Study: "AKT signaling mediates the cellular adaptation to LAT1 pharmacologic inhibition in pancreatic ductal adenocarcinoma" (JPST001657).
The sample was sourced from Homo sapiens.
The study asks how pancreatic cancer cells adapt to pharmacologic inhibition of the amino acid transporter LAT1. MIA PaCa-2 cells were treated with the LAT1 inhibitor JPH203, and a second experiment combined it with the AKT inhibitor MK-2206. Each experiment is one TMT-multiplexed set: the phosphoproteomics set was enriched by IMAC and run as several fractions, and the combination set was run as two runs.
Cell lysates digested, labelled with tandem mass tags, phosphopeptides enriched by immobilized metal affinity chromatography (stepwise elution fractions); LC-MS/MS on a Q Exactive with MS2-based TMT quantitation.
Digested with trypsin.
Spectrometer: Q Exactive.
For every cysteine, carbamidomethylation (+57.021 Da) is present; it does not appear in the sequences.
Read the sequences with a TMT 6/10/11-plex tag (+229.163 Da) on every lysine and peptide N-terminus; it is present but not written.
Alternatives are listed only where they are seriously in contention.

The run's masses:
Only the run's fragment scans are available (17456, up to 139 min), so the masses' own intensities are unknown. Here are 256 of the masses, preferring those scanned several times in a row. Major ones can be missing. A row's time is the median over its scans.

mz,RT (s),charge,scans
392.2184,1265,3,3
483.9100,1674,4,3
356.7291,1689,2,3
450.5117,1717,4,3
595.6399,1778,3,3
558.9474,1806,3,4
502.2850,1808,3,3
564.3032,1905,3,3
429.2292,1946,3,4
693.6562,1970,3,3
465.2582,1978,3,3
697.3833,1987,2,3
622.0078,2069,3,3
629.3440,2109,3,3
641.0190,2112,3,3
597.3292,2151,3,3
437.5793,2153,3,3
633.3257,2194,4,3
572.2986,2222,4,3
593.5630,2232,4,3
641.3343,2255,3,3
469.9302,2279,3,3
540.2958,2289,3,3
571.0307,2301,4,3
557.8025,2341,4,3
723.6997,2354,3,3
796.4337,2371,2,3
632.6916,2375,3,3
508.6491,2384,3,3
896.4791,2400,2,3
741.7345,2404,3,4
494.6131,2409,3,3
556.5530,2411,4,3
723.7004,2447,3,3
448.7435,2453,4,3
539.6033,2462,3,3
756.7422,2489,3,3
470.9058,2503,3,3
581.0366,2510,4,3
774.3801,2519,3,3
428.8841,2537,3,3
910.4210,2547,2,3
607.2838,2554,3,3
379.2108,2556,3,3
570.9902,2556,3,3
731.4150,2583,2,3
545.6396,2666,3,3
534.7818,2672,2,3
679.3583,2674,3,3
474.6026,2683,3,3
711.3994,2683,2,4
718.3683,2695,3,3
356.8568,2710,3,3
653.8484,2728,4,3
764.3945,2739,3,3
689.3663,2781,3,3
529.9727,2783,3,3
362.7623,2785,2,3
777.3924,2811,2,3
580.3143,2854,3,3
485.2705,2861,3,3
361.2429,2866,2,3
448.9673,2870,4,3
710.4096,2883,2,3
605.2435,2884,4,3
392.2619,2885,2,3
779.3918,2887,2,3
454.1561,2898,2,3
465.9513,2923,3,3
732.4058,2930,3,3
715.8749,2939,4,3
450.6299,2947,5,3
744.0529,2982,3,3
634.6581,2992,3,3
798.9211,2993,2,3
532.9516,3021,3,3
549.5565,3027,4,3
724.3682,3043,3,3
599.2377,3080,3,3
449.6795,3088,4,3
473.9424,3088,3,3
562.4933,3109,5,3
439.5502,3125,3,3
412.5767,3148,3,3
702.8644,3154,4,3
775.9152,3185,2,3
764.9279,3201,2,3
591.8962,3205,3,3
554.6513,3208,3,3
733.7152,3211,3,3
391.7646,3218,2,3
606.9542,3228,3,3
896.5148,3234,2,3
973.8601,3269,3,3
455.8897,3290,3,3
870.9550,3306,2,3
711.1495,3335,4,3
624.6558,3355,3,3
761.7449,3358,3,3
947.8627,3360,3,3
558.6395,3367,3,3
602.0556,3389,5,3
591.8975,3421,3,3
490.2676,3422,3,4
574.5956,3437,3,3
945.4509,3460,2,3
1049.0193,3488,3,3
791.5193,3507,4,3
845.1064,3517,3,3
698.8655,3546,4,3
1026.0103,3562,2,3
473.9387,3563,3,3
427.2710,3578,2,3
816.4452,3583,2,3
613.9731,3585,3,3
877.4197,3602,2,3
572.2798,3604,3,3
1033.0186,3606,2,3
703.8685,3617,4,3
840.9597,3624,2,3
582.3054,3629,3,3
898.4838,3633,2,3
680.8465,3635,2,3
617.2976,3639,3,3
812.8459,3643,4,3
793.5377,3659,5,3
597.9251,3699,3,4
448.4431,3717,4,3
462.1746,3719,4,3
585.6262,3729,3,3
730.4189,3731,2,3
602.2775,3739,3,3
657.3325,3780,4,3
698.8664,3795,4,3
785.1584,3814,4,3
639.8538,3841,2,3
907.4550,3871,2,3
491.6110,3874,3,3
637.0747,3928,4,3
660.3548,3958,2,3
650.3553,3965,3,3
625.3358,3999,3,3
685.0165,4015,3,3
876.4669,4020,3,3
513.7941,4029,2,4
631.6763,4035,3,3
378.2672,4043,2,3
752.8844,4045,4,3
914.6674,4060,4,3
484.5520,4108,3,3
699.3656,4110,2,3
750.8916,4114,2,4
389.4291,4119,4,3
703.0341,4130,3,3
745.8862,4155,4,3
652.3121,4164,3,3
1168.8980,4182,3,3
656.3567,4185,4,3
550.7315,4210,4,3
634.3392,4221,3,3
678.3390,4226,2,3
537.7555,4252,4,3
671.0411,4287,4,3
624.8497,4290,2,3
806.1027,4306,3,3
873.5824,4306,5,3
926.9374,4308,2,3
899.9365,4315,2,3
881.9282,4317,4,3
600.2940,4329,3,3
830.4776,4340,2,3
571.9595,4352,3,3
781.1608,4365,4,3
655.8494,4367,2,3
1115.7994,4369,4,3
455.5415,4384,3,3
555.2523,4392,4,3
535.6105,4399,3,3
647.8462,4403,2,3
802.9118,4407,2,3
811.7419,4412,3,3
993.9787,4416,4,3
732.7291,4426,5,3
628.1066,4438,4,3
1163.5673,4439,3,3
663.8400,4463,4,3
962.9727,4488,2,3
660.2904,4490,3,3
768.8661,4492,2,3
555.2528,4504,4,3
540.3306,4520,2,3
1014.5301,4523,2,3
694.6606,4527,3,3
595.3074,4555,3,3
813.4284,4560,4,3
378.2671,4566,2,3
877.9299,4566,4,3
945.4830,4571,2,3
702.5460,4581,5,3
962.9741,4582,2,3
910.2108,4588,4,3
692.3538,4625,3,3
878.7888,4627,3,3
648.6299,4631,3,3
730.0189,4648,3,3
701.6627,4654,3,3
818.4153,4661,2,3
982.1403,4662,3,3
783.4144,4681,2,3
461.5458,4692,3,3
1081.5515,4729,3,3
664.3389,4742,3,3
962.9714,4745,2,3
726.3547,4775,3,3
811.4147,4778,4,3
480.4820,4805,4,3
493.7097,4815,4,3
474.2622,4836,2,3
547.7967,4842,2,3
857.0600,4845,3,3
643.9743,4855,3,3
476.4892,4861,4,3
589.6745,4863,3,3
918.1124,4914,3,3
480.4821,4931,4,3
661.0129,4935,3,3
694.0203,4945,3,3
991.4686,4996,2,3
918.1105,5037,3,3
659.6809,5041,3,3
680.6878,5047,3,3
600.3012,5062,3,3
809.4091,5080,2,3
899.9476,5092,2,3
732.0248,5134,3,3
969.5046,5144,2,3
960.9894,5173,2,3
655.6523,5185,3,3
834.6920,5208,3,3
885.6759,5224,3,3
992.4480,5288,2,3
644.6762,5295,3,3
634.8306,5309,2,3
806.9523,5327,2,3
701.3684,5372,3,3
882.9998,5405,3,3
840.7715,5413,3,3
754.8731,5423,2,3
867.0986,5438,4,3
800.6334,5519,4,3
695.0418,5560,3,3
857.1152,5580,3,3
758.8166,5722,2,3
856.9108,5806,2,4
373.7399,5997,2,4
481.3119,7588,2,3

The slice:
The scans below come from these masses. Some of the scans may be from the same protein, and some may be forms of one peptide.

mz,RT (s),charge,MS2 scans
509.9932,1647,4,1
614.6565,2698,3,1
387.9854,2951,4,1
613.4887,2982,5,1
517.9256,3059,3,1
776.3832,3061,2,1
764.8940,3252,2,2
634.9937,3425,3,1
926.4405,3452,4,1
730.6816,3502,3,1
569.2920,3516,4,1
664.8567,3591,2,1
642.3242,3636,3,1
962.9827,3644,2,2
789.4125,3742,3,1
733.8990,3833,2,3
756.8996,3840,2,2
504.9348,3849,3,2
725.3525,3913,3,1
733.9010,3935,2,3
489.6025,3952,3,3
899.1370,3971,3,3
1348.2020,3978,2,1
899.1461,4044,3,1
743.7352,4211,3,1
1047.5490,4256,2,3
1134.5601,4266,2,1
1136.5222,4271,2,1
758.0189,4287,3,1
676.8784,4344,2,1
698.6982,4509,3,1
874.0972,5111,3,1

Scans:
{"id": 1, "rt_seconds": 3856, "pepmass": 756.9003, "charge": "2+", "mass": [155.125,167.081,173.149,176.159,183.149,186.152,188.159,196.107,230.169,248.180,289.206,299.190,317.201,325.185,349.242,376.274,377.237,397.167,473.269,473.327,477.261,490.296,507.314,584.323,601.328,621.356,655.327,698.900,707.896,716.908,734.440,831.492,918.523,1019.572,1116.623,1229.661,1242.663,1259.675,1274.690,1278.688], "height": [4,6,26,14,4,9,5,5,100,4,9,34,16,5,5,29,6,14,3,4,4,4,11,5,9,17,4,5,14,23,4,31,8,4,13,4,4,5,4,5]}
Ranking:
#1 S[Phospho]PTSPLNMK - 99%
Source protein: SWI/SNF-related matrix-associated actin-dependent regulator of chromatin subfamily A member 1 (SMARCA1, P28370)
What each peak is: whole tag at 230.17; int PLN at 325.19; y1 at 376.27; b1 at 397.17; y2 at 507.31; b4-H3PO4 at 584.32; y3 at 621.36; y4 at 734.44; y5 at 831.49; y6 at 918.52; y7 at 1019.57; y8 at 1116.62

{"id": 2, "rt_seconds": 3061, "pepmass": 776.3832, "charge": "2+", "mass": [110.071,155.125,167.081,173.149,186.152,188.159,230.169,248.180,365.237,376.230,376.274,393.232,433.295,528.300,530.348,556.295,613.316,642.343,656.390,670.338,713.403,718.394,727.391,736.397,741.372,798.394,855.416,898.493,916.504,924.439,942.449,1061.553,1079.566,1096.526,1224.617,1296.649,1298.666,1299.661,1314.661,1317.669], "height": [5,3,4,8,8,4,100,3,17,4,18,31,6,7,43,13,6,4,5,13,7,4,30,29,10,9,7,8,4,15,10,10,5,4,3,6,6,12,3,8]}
Ranking:
#1 YYGGAGGS[Phospho]PGK - 99%
Source protein: Brain-enriched guanylate kinase-associated protein (BEGAIN, Q9BUH8)
What each peak is: whole tag at 230.17; a1 at 365.24; y1 at 376.27; b1 at 393.23; y2 at 433.30; a2 at 528.30; y3 at 530.35; b2 at 556.30; b3 at 613.32; a4 at 642.34; y5-H3PO4 at 656.39; b4 at 670.34; precursor-H3PO4++ at 727.39; b5 at 741.37; b6 at 798.39; b7 at 855.42; y9-H3PO4 at 898.49; b8-H3PO4 at 924.44; y10-H3PO4 at 1061.55

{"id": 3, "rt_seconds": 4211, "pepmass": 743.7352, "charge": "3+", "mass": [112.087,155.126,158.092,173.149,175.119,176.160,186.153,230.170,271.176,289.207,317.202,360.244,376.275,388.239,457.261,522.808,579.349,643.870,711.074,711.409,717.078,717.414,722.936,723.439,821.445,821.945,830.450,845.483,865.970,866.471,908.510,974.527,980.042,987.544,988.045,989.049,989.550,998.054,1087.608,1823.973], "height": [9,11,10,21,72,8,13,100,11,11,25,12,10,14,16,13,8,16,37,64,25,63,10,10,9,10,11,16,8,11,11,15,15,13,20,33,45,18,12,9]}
Ranking:
#1 SAS[Phospho]TEKLEQGTSALIR - 85%
#2 SAST[Phospho]EKLEQGTSALIR - 15%
Source protein: MAP7 domain-containing protein 3 (MAP7D3, Q8IWC1)
What each peak is, taking the likeliest candidate: Imm-R-NH3 at 112.09; y1-NH3 at 158.09; y1 at 175.12; whole tag at 230.17; y2-NH3 at 271.18; a1 at 289.21; b1 at 317.20; a2 at 360.24; b2 at 388.24; b3-H3PO4 at 457.26; b6-H3PO4++ at 522.81; b7-H3PO4++ at 579.35; b8-H3PO4++ at 643.87; precursor-H3PO4+++ at 711.07; precursor-H3PO4+++ isotope at 711.41; y11++ at 722.94; y11++ isotope at 723.44; b12-H3PO4++ at 830.45; y8 at 845.48; b13-H3PO4++ at 865.97; b13-H3PO4++ isotope at 866.47; y9 at 974.53; y10 at 1087.61

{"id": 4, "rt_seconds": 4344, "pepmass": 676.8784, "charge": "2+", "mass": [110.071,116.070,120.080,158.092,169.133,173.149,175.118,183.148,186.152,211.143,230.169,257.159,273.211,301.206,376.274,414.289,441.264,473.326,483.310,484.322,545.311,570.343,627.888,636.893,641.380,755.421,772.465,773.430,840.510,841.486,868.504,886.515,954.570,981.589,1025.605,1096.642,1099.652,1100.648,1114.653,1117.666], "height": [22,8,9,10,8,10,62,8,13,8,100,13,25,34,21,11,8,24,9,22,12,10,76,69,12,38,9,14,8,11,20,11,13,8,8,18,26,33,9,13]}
Ranking:
#1 AIS[Phospho]SANLLVR - 98%
Source protein: Echinoderm microtubule-associated protein-like 3 (EML3, Q32P44)
What each peak is: y1-NH3 at 158.09; y1 at 175.12; whole tag at 230.17; y2-NH3 at 257.16; a1 at 273.21; b1 at 301.21; b2 at 414.29; b3-H3PO4 at 483.31; b4-H3PO4 at 570.34; precursor-H3PO4++ at 627.89; b5-H3PO4 at 641.38; b6-H3PO4 at 755.42; y7 at 772.47; y8-H3PO4 at 841.49; b7-H3PO4 at 868.50; y9-H3PO4 at 954.57; b8-H3PO4 at 981.59

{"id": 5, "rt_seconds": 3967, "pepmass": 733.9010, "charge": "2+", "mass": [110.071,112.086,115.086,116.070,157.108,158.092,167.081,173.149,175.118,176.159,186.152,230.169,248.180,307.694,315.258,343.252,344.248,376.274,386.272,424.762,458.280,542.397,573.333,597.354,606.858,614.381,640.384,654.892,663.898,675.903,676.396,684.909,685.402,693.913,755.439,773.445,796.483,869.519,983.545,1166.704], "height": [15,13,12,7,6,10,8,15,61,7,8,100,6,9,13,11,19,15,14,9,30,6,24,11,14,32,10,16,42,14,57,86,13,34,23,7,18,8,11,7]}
Ranking:
#1 RIDIS[Phospho]PSTLR - 90%
Source protein: Bcl-2-associated transcription factor 1 (BCLAF1, Q9NYF8)
What each peak is: Imm-R-NH3 at 112.09; y1-H2O at 157.11; y1-NH3 at 158.09; y1 at 175.12; whole tag at 230.17; b1 at 386.27; y4-H2O at 458.28; y5 at 573.33; b3-NH3 at 597.35; b3 at 614.38; precursor-H3PO4++ at 684.91; y7-H3PO4 at 755.44; b5-H3PO4 at 796.48; y9-H3PO4 at 983.55

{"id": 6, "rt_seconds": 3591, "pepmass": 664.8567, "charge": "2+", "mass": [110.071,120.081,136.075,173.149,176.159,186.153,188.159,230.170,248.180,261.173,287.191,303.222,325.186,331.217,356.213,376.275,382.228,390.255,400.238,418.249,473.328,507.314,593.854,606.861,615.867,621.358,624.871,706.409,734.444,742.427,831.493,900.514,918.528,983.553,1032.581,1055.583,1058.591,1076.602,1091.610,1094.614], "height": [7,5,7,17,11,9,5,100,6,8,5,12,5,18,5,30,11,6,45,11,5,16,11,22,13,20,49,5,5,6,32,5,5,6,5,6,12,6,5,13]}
Relative to scan 1, this peptide measures about 184.09 Da lighter. Shared peaks include that scan's y1, y2, y3, y4 and y5.
Ranking:
#1 TS[Phospho]PLNMK - 99%
Source protein: SWI/SNF-related matrix-associated actin-dependent regulator of chromatin subfamily A member 1 (SMARCA1, P28370)
What each peak is: whole tag at 230.17; a1 at 303.22; int PLN at 325.19; b1 at 331.22; y1 at 376.28; b2-H3PO4 at 400.24; y2 at 507.31; precursor-H3PO4++ at 615.87; y3 at 621.36; y4 at 734.44; y5 at 831.49; y6-H3PO4 at 900.51

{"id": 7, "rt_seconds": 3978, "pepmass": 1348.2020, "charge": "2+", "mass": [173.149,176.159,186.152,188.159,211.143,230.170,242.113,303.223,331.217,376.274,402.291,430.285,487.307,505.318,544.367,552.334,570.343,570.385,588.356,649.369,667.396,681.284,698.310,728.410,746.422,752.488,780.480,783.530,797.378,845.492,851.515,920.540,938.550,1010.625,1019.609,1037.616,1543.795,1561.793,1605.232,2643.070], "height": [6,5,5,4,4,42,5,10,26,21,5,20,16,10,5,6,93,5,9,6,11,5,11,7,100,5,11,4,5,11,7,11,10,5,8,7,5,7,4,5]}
Ranking:
#1 TVGT[Phospho]PIASVPGSTNTGTVPGSEK - 75%
#2 TVGTPIAS[Phospho]VPGSTNTGTVPGSEK - 15%
Source protein: 26S proteasome non-ATPase regulatory subunit 1 (PSMD1, Q99460)
What each peak is, taking the likeliest candidate: int PI at 211.14; whole tag at 230.17; int PGS at 242.11; a1 at 303.22; b1 at 331.22; y1 at 376.27; a2 at 402.29; b2 at 430.29; b3 at 487.31; y2 at 505.32; b4-H3PO4 at 570.34; y4 at 649.37; b5-H3PO4 at 667.40; y5-H2O at 728.41; y5 at 746.42; b6-H3PO4 at 780.48; y6 at 845.49; b7-H3PO4 at 851.52; b8-H3PO4 at 938.55; b9-H3PO4 at 1037.62

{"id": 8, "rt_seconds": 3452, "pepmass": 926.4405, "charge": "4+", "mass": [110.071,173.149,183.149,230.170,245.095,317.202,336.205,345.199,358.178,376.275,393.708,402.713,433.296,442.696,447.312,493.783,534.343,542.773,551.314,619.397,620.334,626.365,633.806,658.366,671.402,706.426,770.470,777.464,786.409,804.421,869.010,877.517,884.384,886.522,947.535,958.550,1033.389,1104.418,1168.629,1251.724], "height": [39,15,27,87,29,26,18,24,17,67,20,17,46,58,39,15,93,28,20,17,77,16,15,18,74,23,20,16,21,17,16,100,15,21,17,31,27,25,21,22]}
Ranking:
#1 SPHS[Phospho]PSPIATPPSQSSSCSDAPM[Oxidation]LSTVHSAK - 85%
Source protein: Bcl-2-associated transcription factor 1 (BCLAF1, Q9NYF8)
What each peak is: Imm-H at 110.07; whole tag at 230.17; int PM[Oxidation] at 245.10; b1 at 317.20; y4++ at 336.21; int PM[Oxidation]L at 358.18; y1 at 376.28; b6-H3PO4++ at 402.71; b6-H2O++ at 442.70; y2 at 447.31; y3 at 534.34; b3 at 551.31; b4-H3PO4 at 620.33; y10-CH4SO++ at 626.37; b10-H2O++ at 633.81; y10++ at 658.37; y4 at 671.40; y5 at 770.47; b6-H3PO4 at 804.42; b6-H2O at 884.38; y7 at 958.55; y10-CH4SO at 1251.72

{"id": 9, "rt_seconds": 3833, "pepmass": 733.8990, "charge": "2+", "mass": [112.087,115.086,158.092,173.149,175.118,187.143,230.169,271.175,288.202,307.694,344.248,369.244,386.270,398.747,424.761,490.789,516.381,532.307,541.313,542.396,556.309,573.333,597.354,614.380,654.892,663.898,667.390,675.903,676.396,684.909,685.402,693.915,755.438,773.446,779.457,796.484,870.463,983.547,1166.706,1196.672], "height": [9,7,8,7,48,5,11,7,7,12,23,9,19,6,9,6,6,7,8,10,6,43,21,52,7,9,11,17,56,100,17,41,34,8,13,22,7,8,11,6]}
Same precursor as scan 5, but 2 min earlier. The peaks in common include that scan's b1, b3, y1 and y5.
Ranking:
#1 RIDIS[Phospho]PSTLR - 99%
Source protein: Bcl-2-associated transcription factor 1 (BCLAF1, Q9NYF8)
What each peak is: Imm-R-NH3 at 112.09; y1-NH3 at 158.09; y1 at 175.12; whole tag at 230.17; y2-NH3 at 271.18; y2 at 288.20; b1 at 386.27; b5-H3PO4++ at 398.75; b7-H3PO4++ at 490.79; b8-H3PO4++ at 541.31; y5-NH3 at 556.31; y5 at 573.33; b3-NH3 at 597.35; b3 at 614.38; precursor-H3PO4++ at 684.91; y7-H3PO4 at 755.44; b5-H3PO4 at 796.48; y8-H3PO4 at 870.46; y9-H3PO4 at 983.55

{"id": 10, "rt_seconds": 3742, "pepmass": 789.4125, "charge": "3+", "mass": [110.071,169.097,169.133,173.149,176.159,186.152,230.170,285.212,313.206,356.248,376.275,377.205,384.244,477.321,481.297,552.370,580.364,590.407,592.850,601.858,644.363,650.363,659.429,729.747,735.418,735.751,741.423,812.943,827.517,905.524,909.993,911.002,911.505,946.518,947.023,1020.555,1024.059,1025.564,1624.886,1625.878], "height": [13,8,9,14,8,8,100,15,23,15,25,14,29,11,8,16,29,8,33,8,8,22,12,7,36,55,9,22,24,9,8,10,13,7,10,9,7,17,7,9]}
Ranking:
#1 M[Oxidation]APVPLDDSNRPAS[Phospho]LTK - 98%
Source protein: Bcl-2-associated transcription factor 1 (BCLAF1, Q9NYF8)
What each peak is: whole tag at 230.17; y1 at 376.28; b1 at 377.21; b2-CH4SO at 384.24; y2 at 477.32; b3-CH4SO at 481.30; b4-CH4SO at 580.36; y3 at 590.41; y9-H3PO4++ at 592.85; b4 at 644.36; y10-H3PO4++ at 650.36; y4-H3PO4 at 659.43; b5 at 741.42; y13-H3PO4++ at 812.94; y6-H3PO4 at 827.52; b7-CH4SO at 905.52; y15-H3PO4++ at 911.00; y15-H3PO4++ isotope at 911.51; y16-H3PO4++ at 946.52; y16-H3PO4++ isotope at 947.02; b8-CH4SO at 1020.56; y13-H3PO4 at 1624.89; y13-H3PO4 isotope at 1625.88

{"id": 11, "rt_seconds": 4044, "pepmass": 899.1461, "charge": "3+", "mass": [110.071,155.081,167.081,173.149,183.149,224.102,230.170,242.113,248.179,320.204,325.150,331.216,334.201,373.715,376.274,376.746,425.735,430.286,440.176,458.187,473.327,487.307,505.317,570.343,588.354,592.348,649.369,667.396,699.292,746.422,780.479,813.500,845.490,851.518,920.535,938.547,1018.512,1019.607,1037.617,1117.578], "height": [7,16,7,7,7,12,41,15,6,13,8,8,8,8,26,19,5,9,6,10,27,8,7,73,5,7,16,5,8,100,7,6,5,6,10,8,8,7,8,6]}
Ranking:
#1 TVGT[Phospho]PIASVPGSTNTGTVPGSEK - 90%
Source protein: 26S proteasome non-ATPase regulatory subunit 1 (PSMD1, Q99460)
What each peak is: int PG at 155.08; int PGS-H2O at 224.10; whole tag at 230.17; int PGS at 242.11; b1 at 331.22; y5++ at 373.72; y1 at 376.27; b2 at 430.29; b3 at 487.31; y2 at 505.32; b4-H3PO4 at 570.34; y3 at 592.35; y4 at 649.37; b5-H3PO4 at 667.40; y5 at 746.42; b6-H3PO4 at 780.48; y6 at 845.49; b7-H3PO4 at 851.52; b8-H3PO4 at 938.55; b8-H2O at 1018.51; b9-H3PO4 at 1037.62; b9-H2O at 1117.58

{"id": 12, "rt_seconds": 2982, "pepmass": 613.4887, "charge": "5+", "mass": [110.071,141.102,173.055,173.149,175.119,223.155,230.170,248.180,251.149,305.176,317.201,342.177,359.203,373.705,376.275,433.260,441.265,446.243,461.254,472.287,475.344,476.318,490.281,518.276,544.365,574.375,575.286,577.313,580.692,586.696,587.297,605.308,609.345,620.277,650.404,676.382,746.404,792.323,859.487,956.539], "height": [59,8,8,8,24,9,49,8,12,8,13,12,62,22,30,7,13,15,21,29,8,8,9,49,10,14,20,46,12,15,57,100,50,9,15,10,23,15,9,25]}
Ranking:
#1 SGSGSVGN[Deamidated]GS[Phospho]SRYSPSQNSPIHHIPSR selected as M+1 - 50%
#2 SGSGSVGNGSSRYSPSQNS[Phospho]PIHHIPSR selected as M+2 - 10%
#3 SGSGSVGNGS[Phospho]SRYSPSQN[Deamidated]SPIHHIPSR selected as M+1 - 5%
#4 SGSGSVGNGSSRYS[Phospho]PSQNSPIHHIPSR selected as M+2 - 5%
Source protein: Bcl-2-associated transcription factor 1 (BCLAF1, Q9NYF8), if the peptide is right
What each peak is, taking the likeliest candidate: Imm-H at 110.07; int GN[Deamidated] at 173.06; y1 at 175.12; int IH-CO at 223.16; whole tag at 230.17; int IH at 251.15; y5++ at 305.18; b1 at 317.20; y3-NH3 at 342.18; y3 at 359.20; y6++ at 373.71; a3 at 433.26; b3 at 461.25; y4 at 472.29; a4 at 490.28; b4 at 518.28; a5 at 577.31; b5-H2O at 587.30; b5 at 605.31; y5 at 609.35; y6 at 746.40; y7 at 859.49; y8 at 956.54

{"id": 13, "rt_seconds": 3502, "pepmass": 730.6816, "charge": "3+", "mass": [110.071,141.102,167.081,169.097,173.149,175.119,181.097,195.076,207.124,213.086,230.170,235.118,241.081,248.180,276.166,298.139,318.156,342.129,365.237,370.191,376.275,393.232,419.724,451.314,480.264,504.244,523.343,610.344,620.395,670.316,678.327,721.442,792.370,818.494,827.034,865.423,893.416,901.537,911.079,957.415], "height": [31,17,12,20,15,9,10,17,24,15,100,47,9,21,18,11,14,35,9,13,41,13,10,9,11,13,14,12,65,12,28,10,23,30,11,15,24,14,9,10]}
Ranking:
#1 YSM[Oxidation]DNTPHT[Phospho]PTPFK - 98%
Source protein: Myb-related protein B (MYBL2, P10244)
What each peak is: Imm-H at 110.07; whole tag at 230.17; a1 at 365.24; y1 at 376.28; b1 at 393.23; b2 at 480.26; y2 at 523.34; y3 at 620.40; b4-CH4SO at 678.33; y4 at 721.44; b5-CH4SO at 792.37; y5 at 818.49; b6-CH4SO at 893.42; y6-H3PO4 at 901.54; b6 at 957.42

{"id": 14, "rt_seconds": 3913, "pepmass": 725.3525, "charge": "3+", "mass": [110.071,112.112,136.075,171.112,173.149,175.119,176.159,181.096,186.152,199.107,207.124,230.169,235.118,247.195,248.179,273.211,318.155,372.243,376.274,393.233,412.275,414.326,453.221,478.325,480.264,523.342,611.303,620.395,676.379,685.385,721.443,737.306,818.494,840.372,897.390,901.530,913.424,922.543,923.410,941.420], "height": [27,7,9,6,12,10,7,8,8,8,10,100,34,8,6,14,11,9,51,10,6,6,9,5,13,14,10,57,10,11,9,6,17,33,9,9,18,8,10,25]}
Relative to scan 13, this peptide measures about 15.99 Da lighter. Recurring here: scan 13's b1, b2, y1, y2, y3, y4 and y5. Moved by the same mass: scan 13's b6 to 941.42.
Ranking:
#1 YSMDNTPHT[Phospho]PTPFK - 98%
Source protein: Myb-related protein B (MYBL2, P10244)
What each peak is: Imm-H at 110.07; Imm-Y at 136.08; int TP-CO at 171.11; int TP-H2O at 181.10; int TP at 199.11; int PH-CO at 207.12; whole tag at 230.17; int PH at 235.12; y1 at 376.27; b1 at 393.23; b2 at 480.26; y2 at 523.34; b3 at 611.30; y3 at 620.40; y4 at 721.44; y5 at 818.49; b5 at 840.37; y6-H3PO4 at 901.53; a6 at 913.42; b6-H2O at 923.41; b6 at 941.42

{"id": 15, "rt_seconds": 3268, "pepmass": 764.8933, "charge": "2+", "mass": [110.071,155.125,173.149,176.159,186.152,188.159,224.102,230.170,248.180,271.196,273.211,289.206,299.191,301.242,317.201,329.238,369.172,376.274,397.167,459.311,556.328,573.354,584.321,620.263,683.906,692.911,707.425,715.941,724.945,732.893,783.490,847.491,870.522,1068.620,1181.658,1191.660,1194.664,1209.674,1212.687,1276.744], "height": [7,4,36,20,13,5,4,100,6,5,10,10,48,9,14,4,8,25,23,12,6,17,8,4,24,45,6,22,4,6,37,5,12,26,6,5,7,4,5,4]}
Relative to scan 1, the neutral mass is about 15.99 Da heavier. The peaks in common include scan 1's b1 and y1. Moved by the same mass: scan 1's y5 to 847.49.
Ranking:
#1 S[Phospho]PTSPLNM[Oxidation]K - 75%
#2 SPTS[Phospho]PLNM[Oxidation]K - 10%
Source protein: SWI/SNF-related matrix-associated actin-dependent regulator of chromatin subfamily A member 1 (SMARCA1, P28370)
What each peak is, taking the likeliest candidate: whole tag at 230.17; a1 at 369.17; y1 at 376.27; b1 at 397.17; y2-CH4SO at 459.31; y3-CH4SO at 573.35; b4-H3PO4 at 584.32; precursor-CH4SO++ at 732.89; y5-CH4SO at 783.49; y5 at 847.49; y6-CH4SO at 870.52; y8-CH4SO at 1068.62

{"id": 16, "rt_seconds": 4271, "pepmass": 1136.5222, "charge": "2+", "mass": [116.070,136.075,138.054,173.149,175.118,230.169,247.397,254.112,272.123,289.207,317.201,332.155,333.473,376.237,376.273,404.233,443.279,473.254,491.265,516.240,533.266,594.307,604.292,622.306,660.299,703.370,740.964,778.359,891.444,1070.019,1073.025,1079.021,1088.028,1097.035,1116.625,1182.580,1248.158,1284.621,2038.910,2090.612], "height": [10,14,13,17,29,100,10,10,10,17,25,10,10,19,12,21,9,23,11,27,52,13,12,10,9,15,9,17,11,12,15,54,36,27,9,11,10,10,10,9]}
Ranking:
#1 SSSMS[Phospho]SLTGAYTSGIPSSSR - 55%
#2 SSSMSS[Phospho]LTGAYTSGIPSSSR - 35%
#3 SSSMSSLT[Phospho]GAYTSGIPSSSR - 10%
Source protein: Nuclear envelope pore membrane protein POM 121C (POM121C, A8CG34)
What each peak is, taking the likeliest candidate: Imm-Y at 136.08; y1 at 175.12; whole tag at 230.17; int PSS-H2O at 254.11; int PSS at 272.12; a1 at 289.21; b1 at 317.20; y3-NH3 at 332.16; a2 at 376.24; b2 at 404.23; b3-H2O at 473.25; b3 at 491.27; y5-NH3 at 516.24; y5 at 533.27; a4 at 594.31; b4-H2O at 604.29; b4 at 622.31; y7 at 703.37; b6-H3PO4 at 778.36; y9 at 891.44; y12 at 1182.58

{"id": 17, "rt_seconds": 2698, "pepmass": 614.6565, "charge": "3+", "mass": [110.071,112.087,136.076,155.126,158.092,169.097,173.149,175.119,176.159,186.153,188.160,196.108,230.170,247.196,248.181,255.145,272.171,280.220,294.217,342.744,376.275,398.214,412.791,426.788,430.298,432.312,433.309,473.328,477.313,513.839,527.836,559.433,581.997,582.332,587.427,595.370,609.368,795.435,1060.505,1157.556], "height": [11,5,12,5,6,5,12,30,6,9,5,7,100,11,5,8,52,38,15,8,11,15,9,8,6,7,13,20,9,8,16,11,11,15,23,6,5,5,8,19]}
Ranking:
#1 KPPATTYEGS[Phospho]PR - 99%
Source protein: Brain-enriched guanylate kinase-associated protein (BEGAIN, Q9BUH8)
What each peak is: Imm-R-NH3 at 112.09; Imm-Y at 136.08; y1-NH3 at 158.09; int PA at 169.10; y1 at 175.12; whole tag at 230.17; y2-NH3 at 255.15; y2 at 272.17; b1++ at 294.22; b2++ at 342.74; y4-H3PO4 at 398.21; b4++ at 426.79; b5++ at 477.31; b6++ at 527.84; a1 at 559.43; precursor-H3PO4+++ at 582.00; precursor-H3PO4+++ isotope at 582.33; b1 at 587.43; b7++ at 609.37; y10-H3PO4 at 1060.51; y11-H3PO4 at 1157.56

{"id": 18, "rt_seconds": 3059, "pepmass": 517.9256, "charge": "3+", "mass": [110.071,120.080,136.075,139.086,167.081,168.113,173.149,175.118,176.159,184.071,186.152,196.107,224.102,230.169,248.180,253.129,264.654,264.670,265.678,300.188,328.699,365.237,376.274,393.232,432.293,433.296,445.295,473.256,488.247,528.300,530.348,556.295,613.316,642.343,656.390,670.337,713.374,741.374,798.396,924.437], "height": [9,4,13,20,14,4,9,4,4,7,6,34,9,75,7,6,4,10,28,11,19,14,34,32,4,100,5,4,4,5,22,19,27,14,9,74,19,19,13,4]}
The same neutral mass as scan 2, in a different charge state and at about the same time. Recurring here: scan 2's b2, b3, b4, b5, b6, y1, y2 and y3.
Ranking:
#1 YYGGAGGS[Phospho]PGK - 99%
Source protein: Brain-enriched guanylate kinase-associated protein (BEGAIN, Q9BUH8)
What each peak is: Imm-Y at 136.08; whole tag at 230.17; y3++ at 265.68; y4-H3PO4++ at 300.19; y5-H3PO4++ at 328.70; a1 at 365.24; y1 at 376.27; b1 at 393.23; y2 at 433.30; a2 at 528.30; y3 at 530.35; b2 at 556.30; b3 at 613.32; a4 at 642.34; y5-H3PO4 at 656.39; b4 at 670.34; b5 at 741.37; b6 at 798.40; b8-H3PO4 at 924.44

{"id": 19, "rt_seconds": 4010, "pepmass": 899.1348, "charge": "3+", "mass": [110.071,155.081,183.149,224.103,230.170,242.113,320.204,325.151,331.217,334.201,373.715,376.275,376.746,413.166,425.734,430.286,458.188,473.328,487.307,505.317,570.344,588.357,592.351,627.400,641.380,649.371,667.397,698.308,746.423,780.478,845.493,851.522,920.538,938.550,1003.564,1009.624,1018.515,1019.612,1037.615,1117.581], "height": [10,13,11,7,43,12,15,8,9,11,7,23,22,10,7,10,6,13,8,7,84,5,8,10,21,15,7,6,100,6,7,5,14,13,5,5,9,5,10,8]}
Same precursor as scan 11. Shared peaks include scan 11's b3, y1, y2, y3, y4, y5, y5++ and y6.
Ranking:
#1 TVGT[Phospho]PIASVPGSTNTGTVPGSEK - 99%
Source protein: 26S proteasome non-ATPase regulatory subunit 1 (PSMD1, Q99460)
What each peak is: int PG at 155.08; int PGS-H2O at 224.10; whole tag at 230.17; int PGS at 242.11; b1 at 331.22; y5++ at 373.72; y1 at 376.28; b2 at 430.29; b3 at 487.31; y2 at 505.32; b4-H3PO4 at 570.34; y3 at 592.35; y4 at 649.37; b5-H3PO4 at 667.40; y5 at 746.42; b6-H3PO4 at 780.48; y6 at 845.49; b7-H3PO4 at 851.52; b8-H3PO4 at 938.55; y8 at 1003.56; b8-H2O at 1018.52; b9-H3PO4 at 1037.62; b9-H2O at 1117.58

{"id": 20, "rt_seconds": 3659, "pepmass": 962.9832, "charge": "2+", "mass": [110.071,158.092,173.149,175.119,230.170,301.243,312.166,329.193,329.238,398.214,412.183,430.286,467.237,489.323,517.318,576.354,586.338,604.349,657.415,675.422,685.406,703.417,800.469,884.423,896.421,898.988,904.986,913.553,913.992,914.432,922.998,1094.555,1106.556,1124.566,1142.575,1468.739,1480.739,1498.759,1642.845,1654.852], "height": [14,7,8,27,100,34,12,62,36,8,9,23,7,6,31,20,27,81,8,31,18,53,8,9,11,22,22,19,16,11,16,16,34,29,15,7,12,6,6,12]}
Ranking:
#1 VTSSVPLPSGSTSS[Phospho]PGR - 90%
Source protein: Sorting nexin-17 (SNX17, Q15036)
What each peak is: y1-NH3 at 158.09; y1 at 175.12; whole tag at 230.17; a1 at 301.24; y3-NH3 at 312.17; y3 at 329.19; b1 at 329.24; y4-H3PO4 at 398.21; b2 at 430.29; a3 at 489.32; b3 at 517.32; a4 at 576.35; b4-H2O at 586.34; b4 at 604.35; a5 at 675.42; b5-H2O at 685.41; b5 at 703.42; b6 at 800.47; b7 at 913.55; precursor-H3PO4++ at 913.99; y10-H3PO4 at 914.43; y12-H3PO4 at 1124.57; y16-H3PO4 at 1498.76

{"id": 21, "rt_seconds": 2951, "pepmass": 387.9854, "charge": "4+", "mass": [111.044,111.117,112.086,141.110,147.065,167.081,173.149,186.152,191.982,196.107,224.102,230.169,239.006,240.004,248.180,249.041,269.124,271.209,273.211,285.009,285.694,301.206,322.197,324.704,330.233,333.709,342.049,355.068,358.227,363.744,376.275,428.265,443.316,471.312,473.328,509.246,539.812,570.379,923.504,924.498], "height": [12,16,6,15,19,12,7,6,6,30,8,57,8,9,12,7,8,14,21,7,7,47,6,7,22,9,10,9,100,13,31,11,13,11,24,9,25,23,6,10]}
Ranking:
#1 AGLGS[Dehydrated]PERPPK - 85%
Source protein: Coiled-coil domain-containing protein 86 (CCDC86, Q9H6F5)
What each peak is: Imm-R-NH3 at 112.09; int S[Dehydrated]P at 167.08; int GS[Dehydrated]P at 224.10; whole tag at 230.17; a1 at 273.21; y3++ at 285.69; b1 at 301.21; a2 at 330.23; b2 at 358.23; y4++ at 363.74; y1 at 376.28; y5++ at 428.27; a3 at 443.32; b3 at 471.31; y2 at 473.33; y8++ at 539.81; y3 at 570.38

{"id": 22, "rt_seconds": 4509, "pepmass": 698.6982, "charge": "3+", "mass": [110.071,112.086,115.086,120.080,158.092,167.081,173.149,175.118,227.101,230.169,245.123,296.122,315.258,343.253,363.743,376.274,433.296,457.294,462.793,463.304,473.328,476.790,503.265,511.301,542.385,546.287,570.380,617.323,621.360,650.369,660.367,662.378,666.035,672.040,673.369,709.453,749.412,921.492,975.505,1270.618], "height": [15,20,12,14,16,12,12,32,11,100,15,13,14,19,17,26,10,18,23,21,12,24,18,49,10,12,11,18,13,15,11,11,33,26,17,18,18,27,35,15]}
Ranking:
#1 LGGLRPES[Phospho]PESLTSVSR - 99%
Source protein: Coiled-coil domain-containing protein 86 (CCDC86, Q9H6F5)
What each peak is: Imm-R-NH3 at 112.09; y1-NH3 at 158.09; y1 at 175.12; int PE at 227.10; whole tag at 230.17; y2-NH3 at 245.12; a1 at 315.26; b1 at 343.25; b5++ at 363.74; b3 at 457.29; b7++ at 476.79; b8-H3PO4++ at 511.30; a4 at 542.39; b4 at 570.38; y6 at 662.38; precursor-H3PO4+++ at 666.04; b5-NH3 at 709.45; y7 at 749.41; y9 at 975.51; y12-H3PO4 at 1270.62

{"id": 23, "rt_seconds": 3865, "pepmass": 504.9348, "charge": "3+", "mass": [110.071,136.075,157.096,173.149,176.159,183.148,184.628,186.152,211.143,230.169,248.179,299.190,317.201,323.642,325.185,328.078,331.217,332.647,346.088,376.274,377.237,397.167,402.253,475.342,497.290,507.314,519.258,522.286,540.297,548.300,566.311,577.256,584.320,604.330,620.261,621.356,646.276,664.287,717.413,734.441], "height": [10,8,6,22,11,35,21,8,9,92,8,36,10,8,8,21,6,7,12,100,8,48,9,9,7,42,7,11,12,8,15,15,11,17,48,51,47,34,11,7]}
The same neutral mass as scan 1, in a different charge state and at about the same time. Shared peaks include scan 1's b1, y1, y2, y3 and y4.
Ranking:
#1 S[Phospho]PTSPLNMK - 98%
Source protein: SWI/SNF-related matrix-associated actin-dependent regulator of chromatin subfamily A member 1 (SMARCA1, P28370)
What each peak is: int PL-CO at 183.15; int PL at 211.14; whole tag at 230.17; int PLN at 325.19; y1 at 376.27; b1 at 397.17; b3-H3PO4 at 497.29; y2 at 507.31; b3-H2O at 577.26; b4-H3PO4 at 584.32; y3-NH3 at 604.33; y3 at 621.36; b4-H2O at 664.29; y4-NH3 at 717.41; y4 at 734.44

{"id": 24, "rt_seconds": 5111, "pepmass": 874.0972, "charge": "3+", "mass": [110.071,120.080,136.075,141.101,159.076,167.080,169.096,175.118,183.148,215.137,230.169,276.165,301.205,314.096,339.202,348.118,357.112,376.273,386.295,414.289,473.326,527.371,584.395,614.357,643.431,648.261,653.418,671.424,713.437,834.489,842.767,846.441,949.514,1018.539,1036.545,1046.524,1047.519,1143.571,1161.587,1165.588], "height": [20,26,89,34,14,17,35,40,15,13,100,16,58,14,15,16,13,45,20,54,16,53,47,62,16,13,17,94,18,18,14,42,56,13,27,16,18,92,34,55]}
Ranking:
#1 AILGSYDSELTPAEYS[Phospho]PQLTR - 99%
Source protein: Mitotic spindle assembly checkpoint protein MAD1 (MAD1L1, Q9Y6D9)
What each peak is: Imm-Y at 136.08; int PA-CO at 141.10; int PA at 169.10; y1 at 175.12; int LT at 215.14; whole tag at 230.17; y2 at 276.17; b1 at 301.21; int PQL at 339.20; a2 at 386.30; b2 at 414.29; b3 at 527.37; b4 at 584.40; y5 at 614.36; a5 at 643.43; b5-H2O at 653.42; b5 at 671.42; b6 at 834.49; y7-H3PO4 at 846.44; b7 at 949.51; b8-H2O at 1018.54; b8 at 1036.55; y9-H3PO4 at 1046.52; y9-H3PO4 isotope at 1047.52; y10-H3PO4 at 1143.57; b9 at 1165.59

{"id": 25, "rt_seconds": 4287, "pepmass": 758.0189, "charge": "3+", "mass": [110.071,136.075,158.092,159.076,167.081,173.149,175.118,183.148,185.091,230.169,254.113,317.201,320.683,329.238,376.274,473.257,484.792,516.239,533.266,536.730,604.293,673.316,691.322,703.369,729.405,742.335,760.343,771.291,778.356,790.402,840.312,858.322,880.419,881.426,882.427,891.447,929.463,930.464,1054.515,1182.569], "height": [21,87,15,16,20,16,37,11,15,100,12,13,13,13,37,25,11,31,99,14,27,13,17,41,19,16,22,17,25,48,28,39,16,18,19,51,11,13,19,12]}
Ranking:
#1 SSS[Phospho]MSSLTGAYTSGIPSSSR - 55%
#2 SS[Phospho]SMSSLTGAYTSGIPSSSR - 40%
Source protein: Nuclear envelope pore membrane protein POM 121C (POM121C, A8CG34)
What each peak is, taking the likeliest candidate: Imm-Y at 136.08; y1-NH3 at 158.09; int TG at 159.08; int PS-H2O at 167.08; y1 at 175.12; int PS at 185.09; whole tag at 230.17; b1 at 317.20; b3-H3PO4 at 473.26; y5-NH3 at 516.24; y5 at 533.27; b4-H3PO4 at 604.29; b5-H3PO4 at 691.32; y7 at 703.37; b5-H2O at 771.29; b6-H3PO4 at 778.36; y8 at 790.40; b6-H2O at 858.32; y9 at 891.45; y10 at 1054.52; y12 at 1182.57

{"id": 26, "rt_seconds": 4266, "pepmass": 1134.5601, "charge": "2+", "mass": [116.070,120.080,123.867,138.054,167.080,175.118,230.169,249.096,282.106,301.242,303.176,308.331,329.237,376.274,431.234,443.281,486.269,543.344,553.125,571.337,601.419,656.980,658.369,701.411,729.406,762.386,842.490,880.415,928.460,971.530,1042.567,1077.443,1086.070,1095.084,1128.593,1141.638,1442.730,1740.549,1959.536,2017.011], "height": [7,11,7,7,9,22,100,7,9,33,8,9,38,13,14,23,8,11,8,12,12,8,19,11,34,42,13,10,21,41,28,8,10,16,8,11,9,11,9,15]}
Ranking:
#1 VNQSALEAVTPS[Phospho]PSFQQR - 95%
Source protein: DCC-interacting protein 13-alpha (APPL1, Q9UKG1)
What each peak is: Imm-F at 120.08; y1 at 175.12; whole tag at 230.17; a1 at 301.24; y2 at 303.18; b1 at 329.24; y3 at 431.23; b2 at 443.28; a3 at 543.34; b3 at 571.34; b4 at 658.37; a5 at 701.41; b5 at 729.41; y6 at 762.39; b6 at 842.49; y8-H3PO4 at 928.46; b7 at 971.53; b8 at 1042.57; b9 at 1141.64

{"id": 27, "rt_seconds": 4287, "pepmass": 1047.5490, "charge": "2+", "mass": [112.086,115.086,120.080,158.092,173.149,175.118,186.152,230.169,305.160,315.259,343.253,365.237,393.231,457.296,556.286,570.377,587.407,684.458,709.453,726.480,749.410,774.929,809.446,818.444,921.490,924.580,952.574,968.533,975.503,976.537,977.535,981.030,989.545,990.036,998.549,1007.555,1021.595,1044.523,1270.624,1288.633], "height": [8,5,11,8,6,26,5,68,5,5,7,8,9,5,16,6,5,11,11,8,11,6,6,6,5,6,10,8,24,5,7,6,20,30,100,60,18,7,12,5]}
The same neutral mass as scan 22, in a different charge state, but 4 min earlier. Shared peaks include that scan's b1, b3, b4, y1, y7 and y9.
Ranking:
#1 LGGLRPES[Phospho]PESLTSVSR - 90%
Source protein: Coiled-coil domain-containing protein 86 (CCDC86, Q9H6F5)
What each peak is: Imm-R-NH3 at 112.09; y1-NH3 at 158.09; y1 at 175.12; whole tag at 230.17; a1 at 315.26; b1 at 343.25; b3 at 457.30; b4 at 570.38; b5-NH3 at 709.45; b5 at 726.48; y7 at 749.41; b13-H3PO4++ at 774.93; b14-H3PO4++ at 818.44; a7 at 924.58; b7 at 952.57; y9 at 975.50; precursor-H3PO4++ at 998.55; b8-H3PO4 at 1021.60; y10-H3PO4 at 1044.52; y12-H3PO4 at 1270.62

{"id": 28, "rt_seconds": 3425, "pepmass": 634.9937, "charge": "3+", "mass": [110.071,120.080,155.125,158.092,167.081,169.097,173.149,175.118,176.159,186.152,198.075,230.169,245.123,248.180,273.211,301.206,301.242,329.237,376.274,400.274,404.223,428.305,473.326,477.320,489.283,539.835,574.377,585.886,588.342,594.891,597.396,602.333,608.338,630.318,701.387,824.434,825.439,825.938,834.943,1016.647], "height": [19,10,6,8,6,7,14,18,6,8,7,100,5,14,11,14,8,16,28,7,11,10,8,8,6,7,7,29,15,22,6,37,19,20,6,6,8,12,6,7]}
Ranking:
#1 AVSDKFS[Phospho]PEAASR - 98%
Source protein: Suppressor of tumorigenicity 7 protein (ST7, Q9NRC1)
What each peak is: Imm-F at 120.08; y1-NH3 at 158.09; y1 at 175.12; whole tag at 230.17; y2-NH3 at 245.12; a1 at 273.21; b1 at 301.21; b2 at 400.27; y4 at 404.22; b7-H3PO4++ at 588.34; b4 at 602.33; y6 at 630.32; b9-H3PO4++ at 701.39

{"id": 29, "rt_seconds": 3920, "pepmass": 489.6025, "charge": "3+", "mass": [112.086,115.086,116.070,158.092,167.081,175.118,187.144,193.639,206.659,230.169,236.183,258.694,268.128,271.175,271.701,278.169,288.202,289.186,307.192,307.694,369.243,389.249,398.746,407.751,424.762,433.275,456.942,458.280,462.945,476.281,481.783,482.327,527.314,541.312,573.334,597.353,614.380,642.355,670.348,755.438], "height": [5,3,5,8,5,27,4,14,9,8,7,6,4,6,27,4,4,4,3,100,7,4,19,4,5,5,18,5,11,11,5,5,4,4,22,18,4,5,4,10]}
Same neutral mass as scan 5, in a different charge state. Recurring here: scan 5's b3, y1 and y5.
Ranking:
#1 RIDIS[Phospho]PSTLR - 99%
Source protein: Bcl-2-associated transcription factor 1 (BCLAF1, Q9NYF8)
What each peak is: Imm-R-NH3 at 112.09; y1-NH3 at 158.09; y1 at 175.12; b1++ at 193.64; whole tag at 230.17; y2-NH3 at 271.18; y2 at 288.20; b3++ at 307.69; y3 at 389.25; b5-H3PO4++ at 398.75; precursor-H3PO4+++ at 456.94; y4 at 476.28; b2-NH3 at 482.33; b8-H3PO4++ at 541.31; y5 at 573.33; b3-NH3 at 597.35; b3 at 614.38; y6-H3PO4 at 642.36; y7-H3PO4 at 755.44

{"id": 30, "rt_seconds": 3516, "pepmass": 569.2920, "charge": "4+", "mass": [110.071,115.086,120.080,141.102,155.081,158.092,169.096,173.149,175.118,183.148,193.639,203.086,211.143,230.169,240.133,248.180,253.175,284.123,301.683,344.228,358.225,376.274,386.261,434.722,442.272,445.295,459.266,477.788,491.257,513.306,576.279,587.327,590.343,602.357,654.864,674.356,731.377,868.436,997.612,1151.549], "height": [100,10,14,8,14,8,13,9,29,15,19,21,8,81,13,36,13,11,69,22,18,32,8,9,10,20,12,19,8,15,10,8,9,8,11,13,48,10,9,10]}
Ranking:
#1 RFS[Phospho]LPAAAPGEHGSQAAAAR - 90%
Source protein: E3 ubiquitin-protein ligase TRIM7 (TRIM7, Q9C029)
What each peak is: Imm-H at 110.07; Imm-F at 120.08; int PA-CO at 141.10; int PG at 155.08; y1-NH3 at 158.09; int PA at 169.10; y1 at 175.12; int LP-CO at 183.15; b1++ at 193.64; int LP at 211.14; whole tag at 230.17; int PAA at 240.13; int PGE at 284.12; b3-H3PO4++ at 301.68; b4-H3PO4++ at 358.23; y9++ at 434.72; b6-H3PO4++ at 442.27; y5 at 459.27; b7-H3PO4++ at 477.79; b6++ at 491.26; b8-H3PO4++ at 513.31; y12++ at 576.28; y6 at 587.33; b10-H3PO4++ at 590.34; b3-H3PO4 at 602.36; b11-H3PO4++ at 654.86; y7 at 674.36; y8 at 731.38; y9 at 868.44; y12 at 1151.55

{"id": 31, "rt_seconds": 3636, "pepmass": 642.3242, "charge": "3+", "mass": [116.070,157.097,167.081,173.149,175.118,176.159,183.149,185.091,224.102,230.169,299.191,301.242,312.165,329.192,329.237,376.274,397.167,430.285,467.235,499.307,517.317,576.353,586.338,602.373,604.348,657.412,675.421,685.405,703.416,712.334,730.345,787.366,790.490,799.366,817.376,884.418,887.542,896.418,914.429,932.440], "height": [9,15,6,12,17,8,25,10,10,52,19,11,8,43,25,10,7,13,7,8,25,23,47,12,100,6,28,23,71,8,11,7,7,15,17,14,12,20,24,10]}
The same neutral mass as scan 20, at another charge and at about the same time. Recurring here: that scan's b1, b2, b3, b4, b5, y1 and y3.
Ranking:
#1 VTSSVPLPSGSTSS[Phospho]PGR - 65%
#2 VTSSVPLPSGS[Phospho]TSSPGR - 10%
#3 VTSSVPLPSGSTS[Phospho]SPGR - 10%
#4 VTSSVPLPSGST[Phospho]SSPGR - 10%
Source protein: Sorting nexin-17 (SNX17, Q15036)
What each peak is, taking the likeliest candidate: int PS-CO at 157.10; int PS-H2O at 167.08; y1 at 175.12; int PS at 185.09; whole tag at 230.17; a1 at 301.24; y3-NH3 at 312.17; y3 at 329.19; b1 at 329.24; b2 at 430.29; b3-H2O at 499.31; b3 at 517.32; a4 at 576.35; b4-H2O at 586.34; b4 at 604.35; a5 at 675.42; b5-H2O at 685.41; b5 at 703.42; y8-H3PO4 at 730.35; y9-H3PO4 at 817.38; y10-H3PO4 at 914.43

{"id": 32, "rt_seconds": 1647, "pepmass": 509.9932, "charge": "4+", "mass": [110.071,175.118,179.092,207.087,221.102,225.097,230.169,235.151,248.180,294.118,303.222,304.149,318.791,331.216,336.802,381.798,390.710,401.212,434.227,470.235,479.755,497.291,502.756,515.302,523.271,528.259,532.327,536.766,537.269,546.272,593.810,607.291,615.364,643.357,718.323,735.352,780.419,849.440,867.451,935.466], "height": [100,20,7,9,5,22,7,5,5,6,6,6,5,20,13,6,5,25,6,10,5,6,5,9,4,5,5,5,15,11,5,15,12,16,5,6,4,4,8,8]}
Ranking:
#1 TPSQHSHSIQHS[Phospho]PER - 99%
Source protein: Bcl-2-associated transcription factor 1 (BCLAF1, Q9NYF8)
What each peak is: Imm-H at 110.07; y1 at 175.12; int HS-H2O at 207.09; int HS at 225.10; whole tag at 230.17; a1 at 303.22; y5-H3PO4++ at 304.15; b1 at 331.22; b5++ at 390.71; y3 at 401.21; b6++ at 434.23; y4-H3PO4 at 470.24; b3-H2O at 497.29; b7++ at 502.76; b3 at 515.30; y9-H3PO4++ at 536.77; b8-H2O++ at 537.27; b8++ at 546.27; b9-H2O++ at 593.81; y5-H3PO4 at 607.29; a4 at 615.36; b4 at 643.36; y6-H3PO4 at 735.35; b5 at 780.42; b6-H2O at 849.44; b6 at 867.45; y8-H3PO4 at 935.47

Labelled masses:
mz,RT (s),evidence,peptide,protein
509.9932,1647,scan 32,TPSQHSHSIQHS[Phospho]PER,BCLAF1
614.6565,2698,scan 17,KPPATTYEGS[Phospho]PR,BEGAIN
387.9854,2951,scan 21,AGLGS[Dehydrated]PERPPK,CCDC86
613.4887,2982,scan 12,SGSGSVGN[Deamidated]GS[Phospho]SRYSPSQNSPIHHIPSR selected as M+1 (uncertain),"BCLAF1, if the peptide is right"
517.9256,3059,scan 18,YYGGAGGS[Phospho]PGK,BEGAIN
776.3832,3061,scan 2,YYGGAGGS[Phospho]PGK,BEGAIN
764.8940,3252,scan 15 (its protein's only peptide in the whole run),S[Phospho]PTSPLNM[Oxidation]K (site uncertain),SMARCA1 (rests on one peptide)
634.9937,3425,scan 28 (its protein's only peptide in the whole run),AVSDKFS[Phospho]PEAASR,ST7 (rests on one peptide)
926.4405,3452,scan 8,SPHS[Phospho]PSPIATPPSQSSSCSDAPM[Oxidation]LSTVHSAK,BCLAF1
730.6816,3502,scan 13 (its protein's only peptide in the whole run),YSM[Oxidation]DNTPHT[Phospho]PTPFK,MYBL2 (rests on one peptide)
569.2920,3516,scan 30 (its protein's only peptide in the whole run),RFS[Phospho]LPAAAPGEHGSQAAAAR,TRIM7 (rests on one peptide)
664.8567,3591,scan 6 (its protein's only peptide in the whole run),TS[Phospho]PLNMK,SMARCA1 (rests on one peptide)
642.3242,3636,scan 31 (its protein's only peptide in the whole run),VTSSVPLPSGSTSS[Phospho]PGR (site uncertain),SNX17 (rests on one peptide)
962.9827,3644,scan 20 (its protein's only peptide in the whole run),VTSSVPLPSGSTSS[Phospho]PGR,SNX17 (rests on one peptide)
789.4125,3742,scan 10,M[Oxidation]APVPLDDSNRPAS[Phospho]LTK,BCLAF1
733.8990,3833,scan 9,RIDIS[Phospho]PSTLR,BCLAF1
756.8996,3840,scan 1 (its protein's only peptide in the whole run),S[Phospho]PTSPLNMK,SMARCA1 (rests on one peptide)
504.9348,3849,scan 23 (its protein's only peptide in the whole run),S[Phospho]PTSPLNMK,SMARCA1 (rests on one peptide)
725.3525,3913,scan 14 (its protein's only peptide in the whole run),YSMDNTPHT[Phospho]PTPFK,MYBL2 (rests on one peptide)
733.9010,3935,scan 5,RIDIS[Phospho]PSTLR,BCLAF1
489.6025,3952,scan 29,RIDIS[Phospho]PSTLR,BCLAF1
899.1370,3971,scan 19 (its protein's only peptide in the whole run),TVGT[Phospho]PIASVPGSTNTGTVPGSEK,PSMD1 (rests on one peptide)
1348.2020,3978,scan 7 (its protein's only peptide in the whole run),TVGT[Phospho]PIASVPGSTNTGTVPGSEK (site uncertain),PSMD1 (rests on one peptide)
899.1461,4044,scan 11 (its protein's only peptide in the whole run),TVGT[Phospho]PIASVPGSTNTGTVPGSEK,PSMD1 (rests on one peptide)
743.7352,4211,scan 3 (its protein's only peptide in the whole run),SAS[Phospho]TEKLEQGTSALIR (site uncertain),MAP7D3 (rests on one peptide)
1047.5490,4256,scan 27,LGGLRPES[Phospho]PESLTSVSR,CCDC86
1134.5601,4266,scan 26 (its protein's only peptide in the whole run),VNQSALEAVTPS[Phospho]PSFQQR,APPL1 (rests on one peptide)
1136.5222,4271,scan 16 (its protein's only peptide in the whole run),SSSMS[Phospho]SLTGAYTSGIPSSSR (site uncertain),POM121C (rests on one peptide)
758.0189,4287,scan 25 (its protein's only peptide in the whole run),SSS[Phospho]MSSLTGAYTSGIPSSSR (site uncertain),POM121C (rests on one peptide)
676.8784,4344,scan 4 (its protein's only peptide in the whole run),AIS[Phospho]SANLLVR,EML3 (rests on one peptide)
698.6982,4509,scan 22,LGGLRPES[Phospho]PESLTSVSR,CCDC86
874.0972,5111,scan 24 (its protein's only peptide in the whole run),AILGSYDSELTPAEYS[Phospho]PQLTR,MAD1L1 (rests on one peptide)

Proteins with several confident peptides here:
- Scans 1, 6, 15 and 23: 2 peptides of SWI/SNF-related matrix-associated actin-dependent regulator of chromatin subfamily A member 1 (SMARCA1, P28370). These scans cover residues 116-124 of its 1042 residues.
- Scans 2, 17 and 18: 2 peptides of Brain-enriched guanylate kinase-associated protein (BEGAIN, Q9BUH8). These scans cover residues 337-348 and 448-458 of its 593 residues.
- Scans 5, 8, 9, 10, 29 and 32: 4 peptides of Bcl-2-associated transcription factor 1 (BCLAF1, Q9NYF8). These scans cover residues 225-255, 257-271, 551-567 and 654-663 of its 920 residues. Scan 12 may belong here too.
- Scans 21, 22 and 27: 2 peptides of Coiled-coil domain-containing protein 86 (CCDC86, Q9H6F5). These scans cover residues 11-27 and 54-64 of its 360 residues.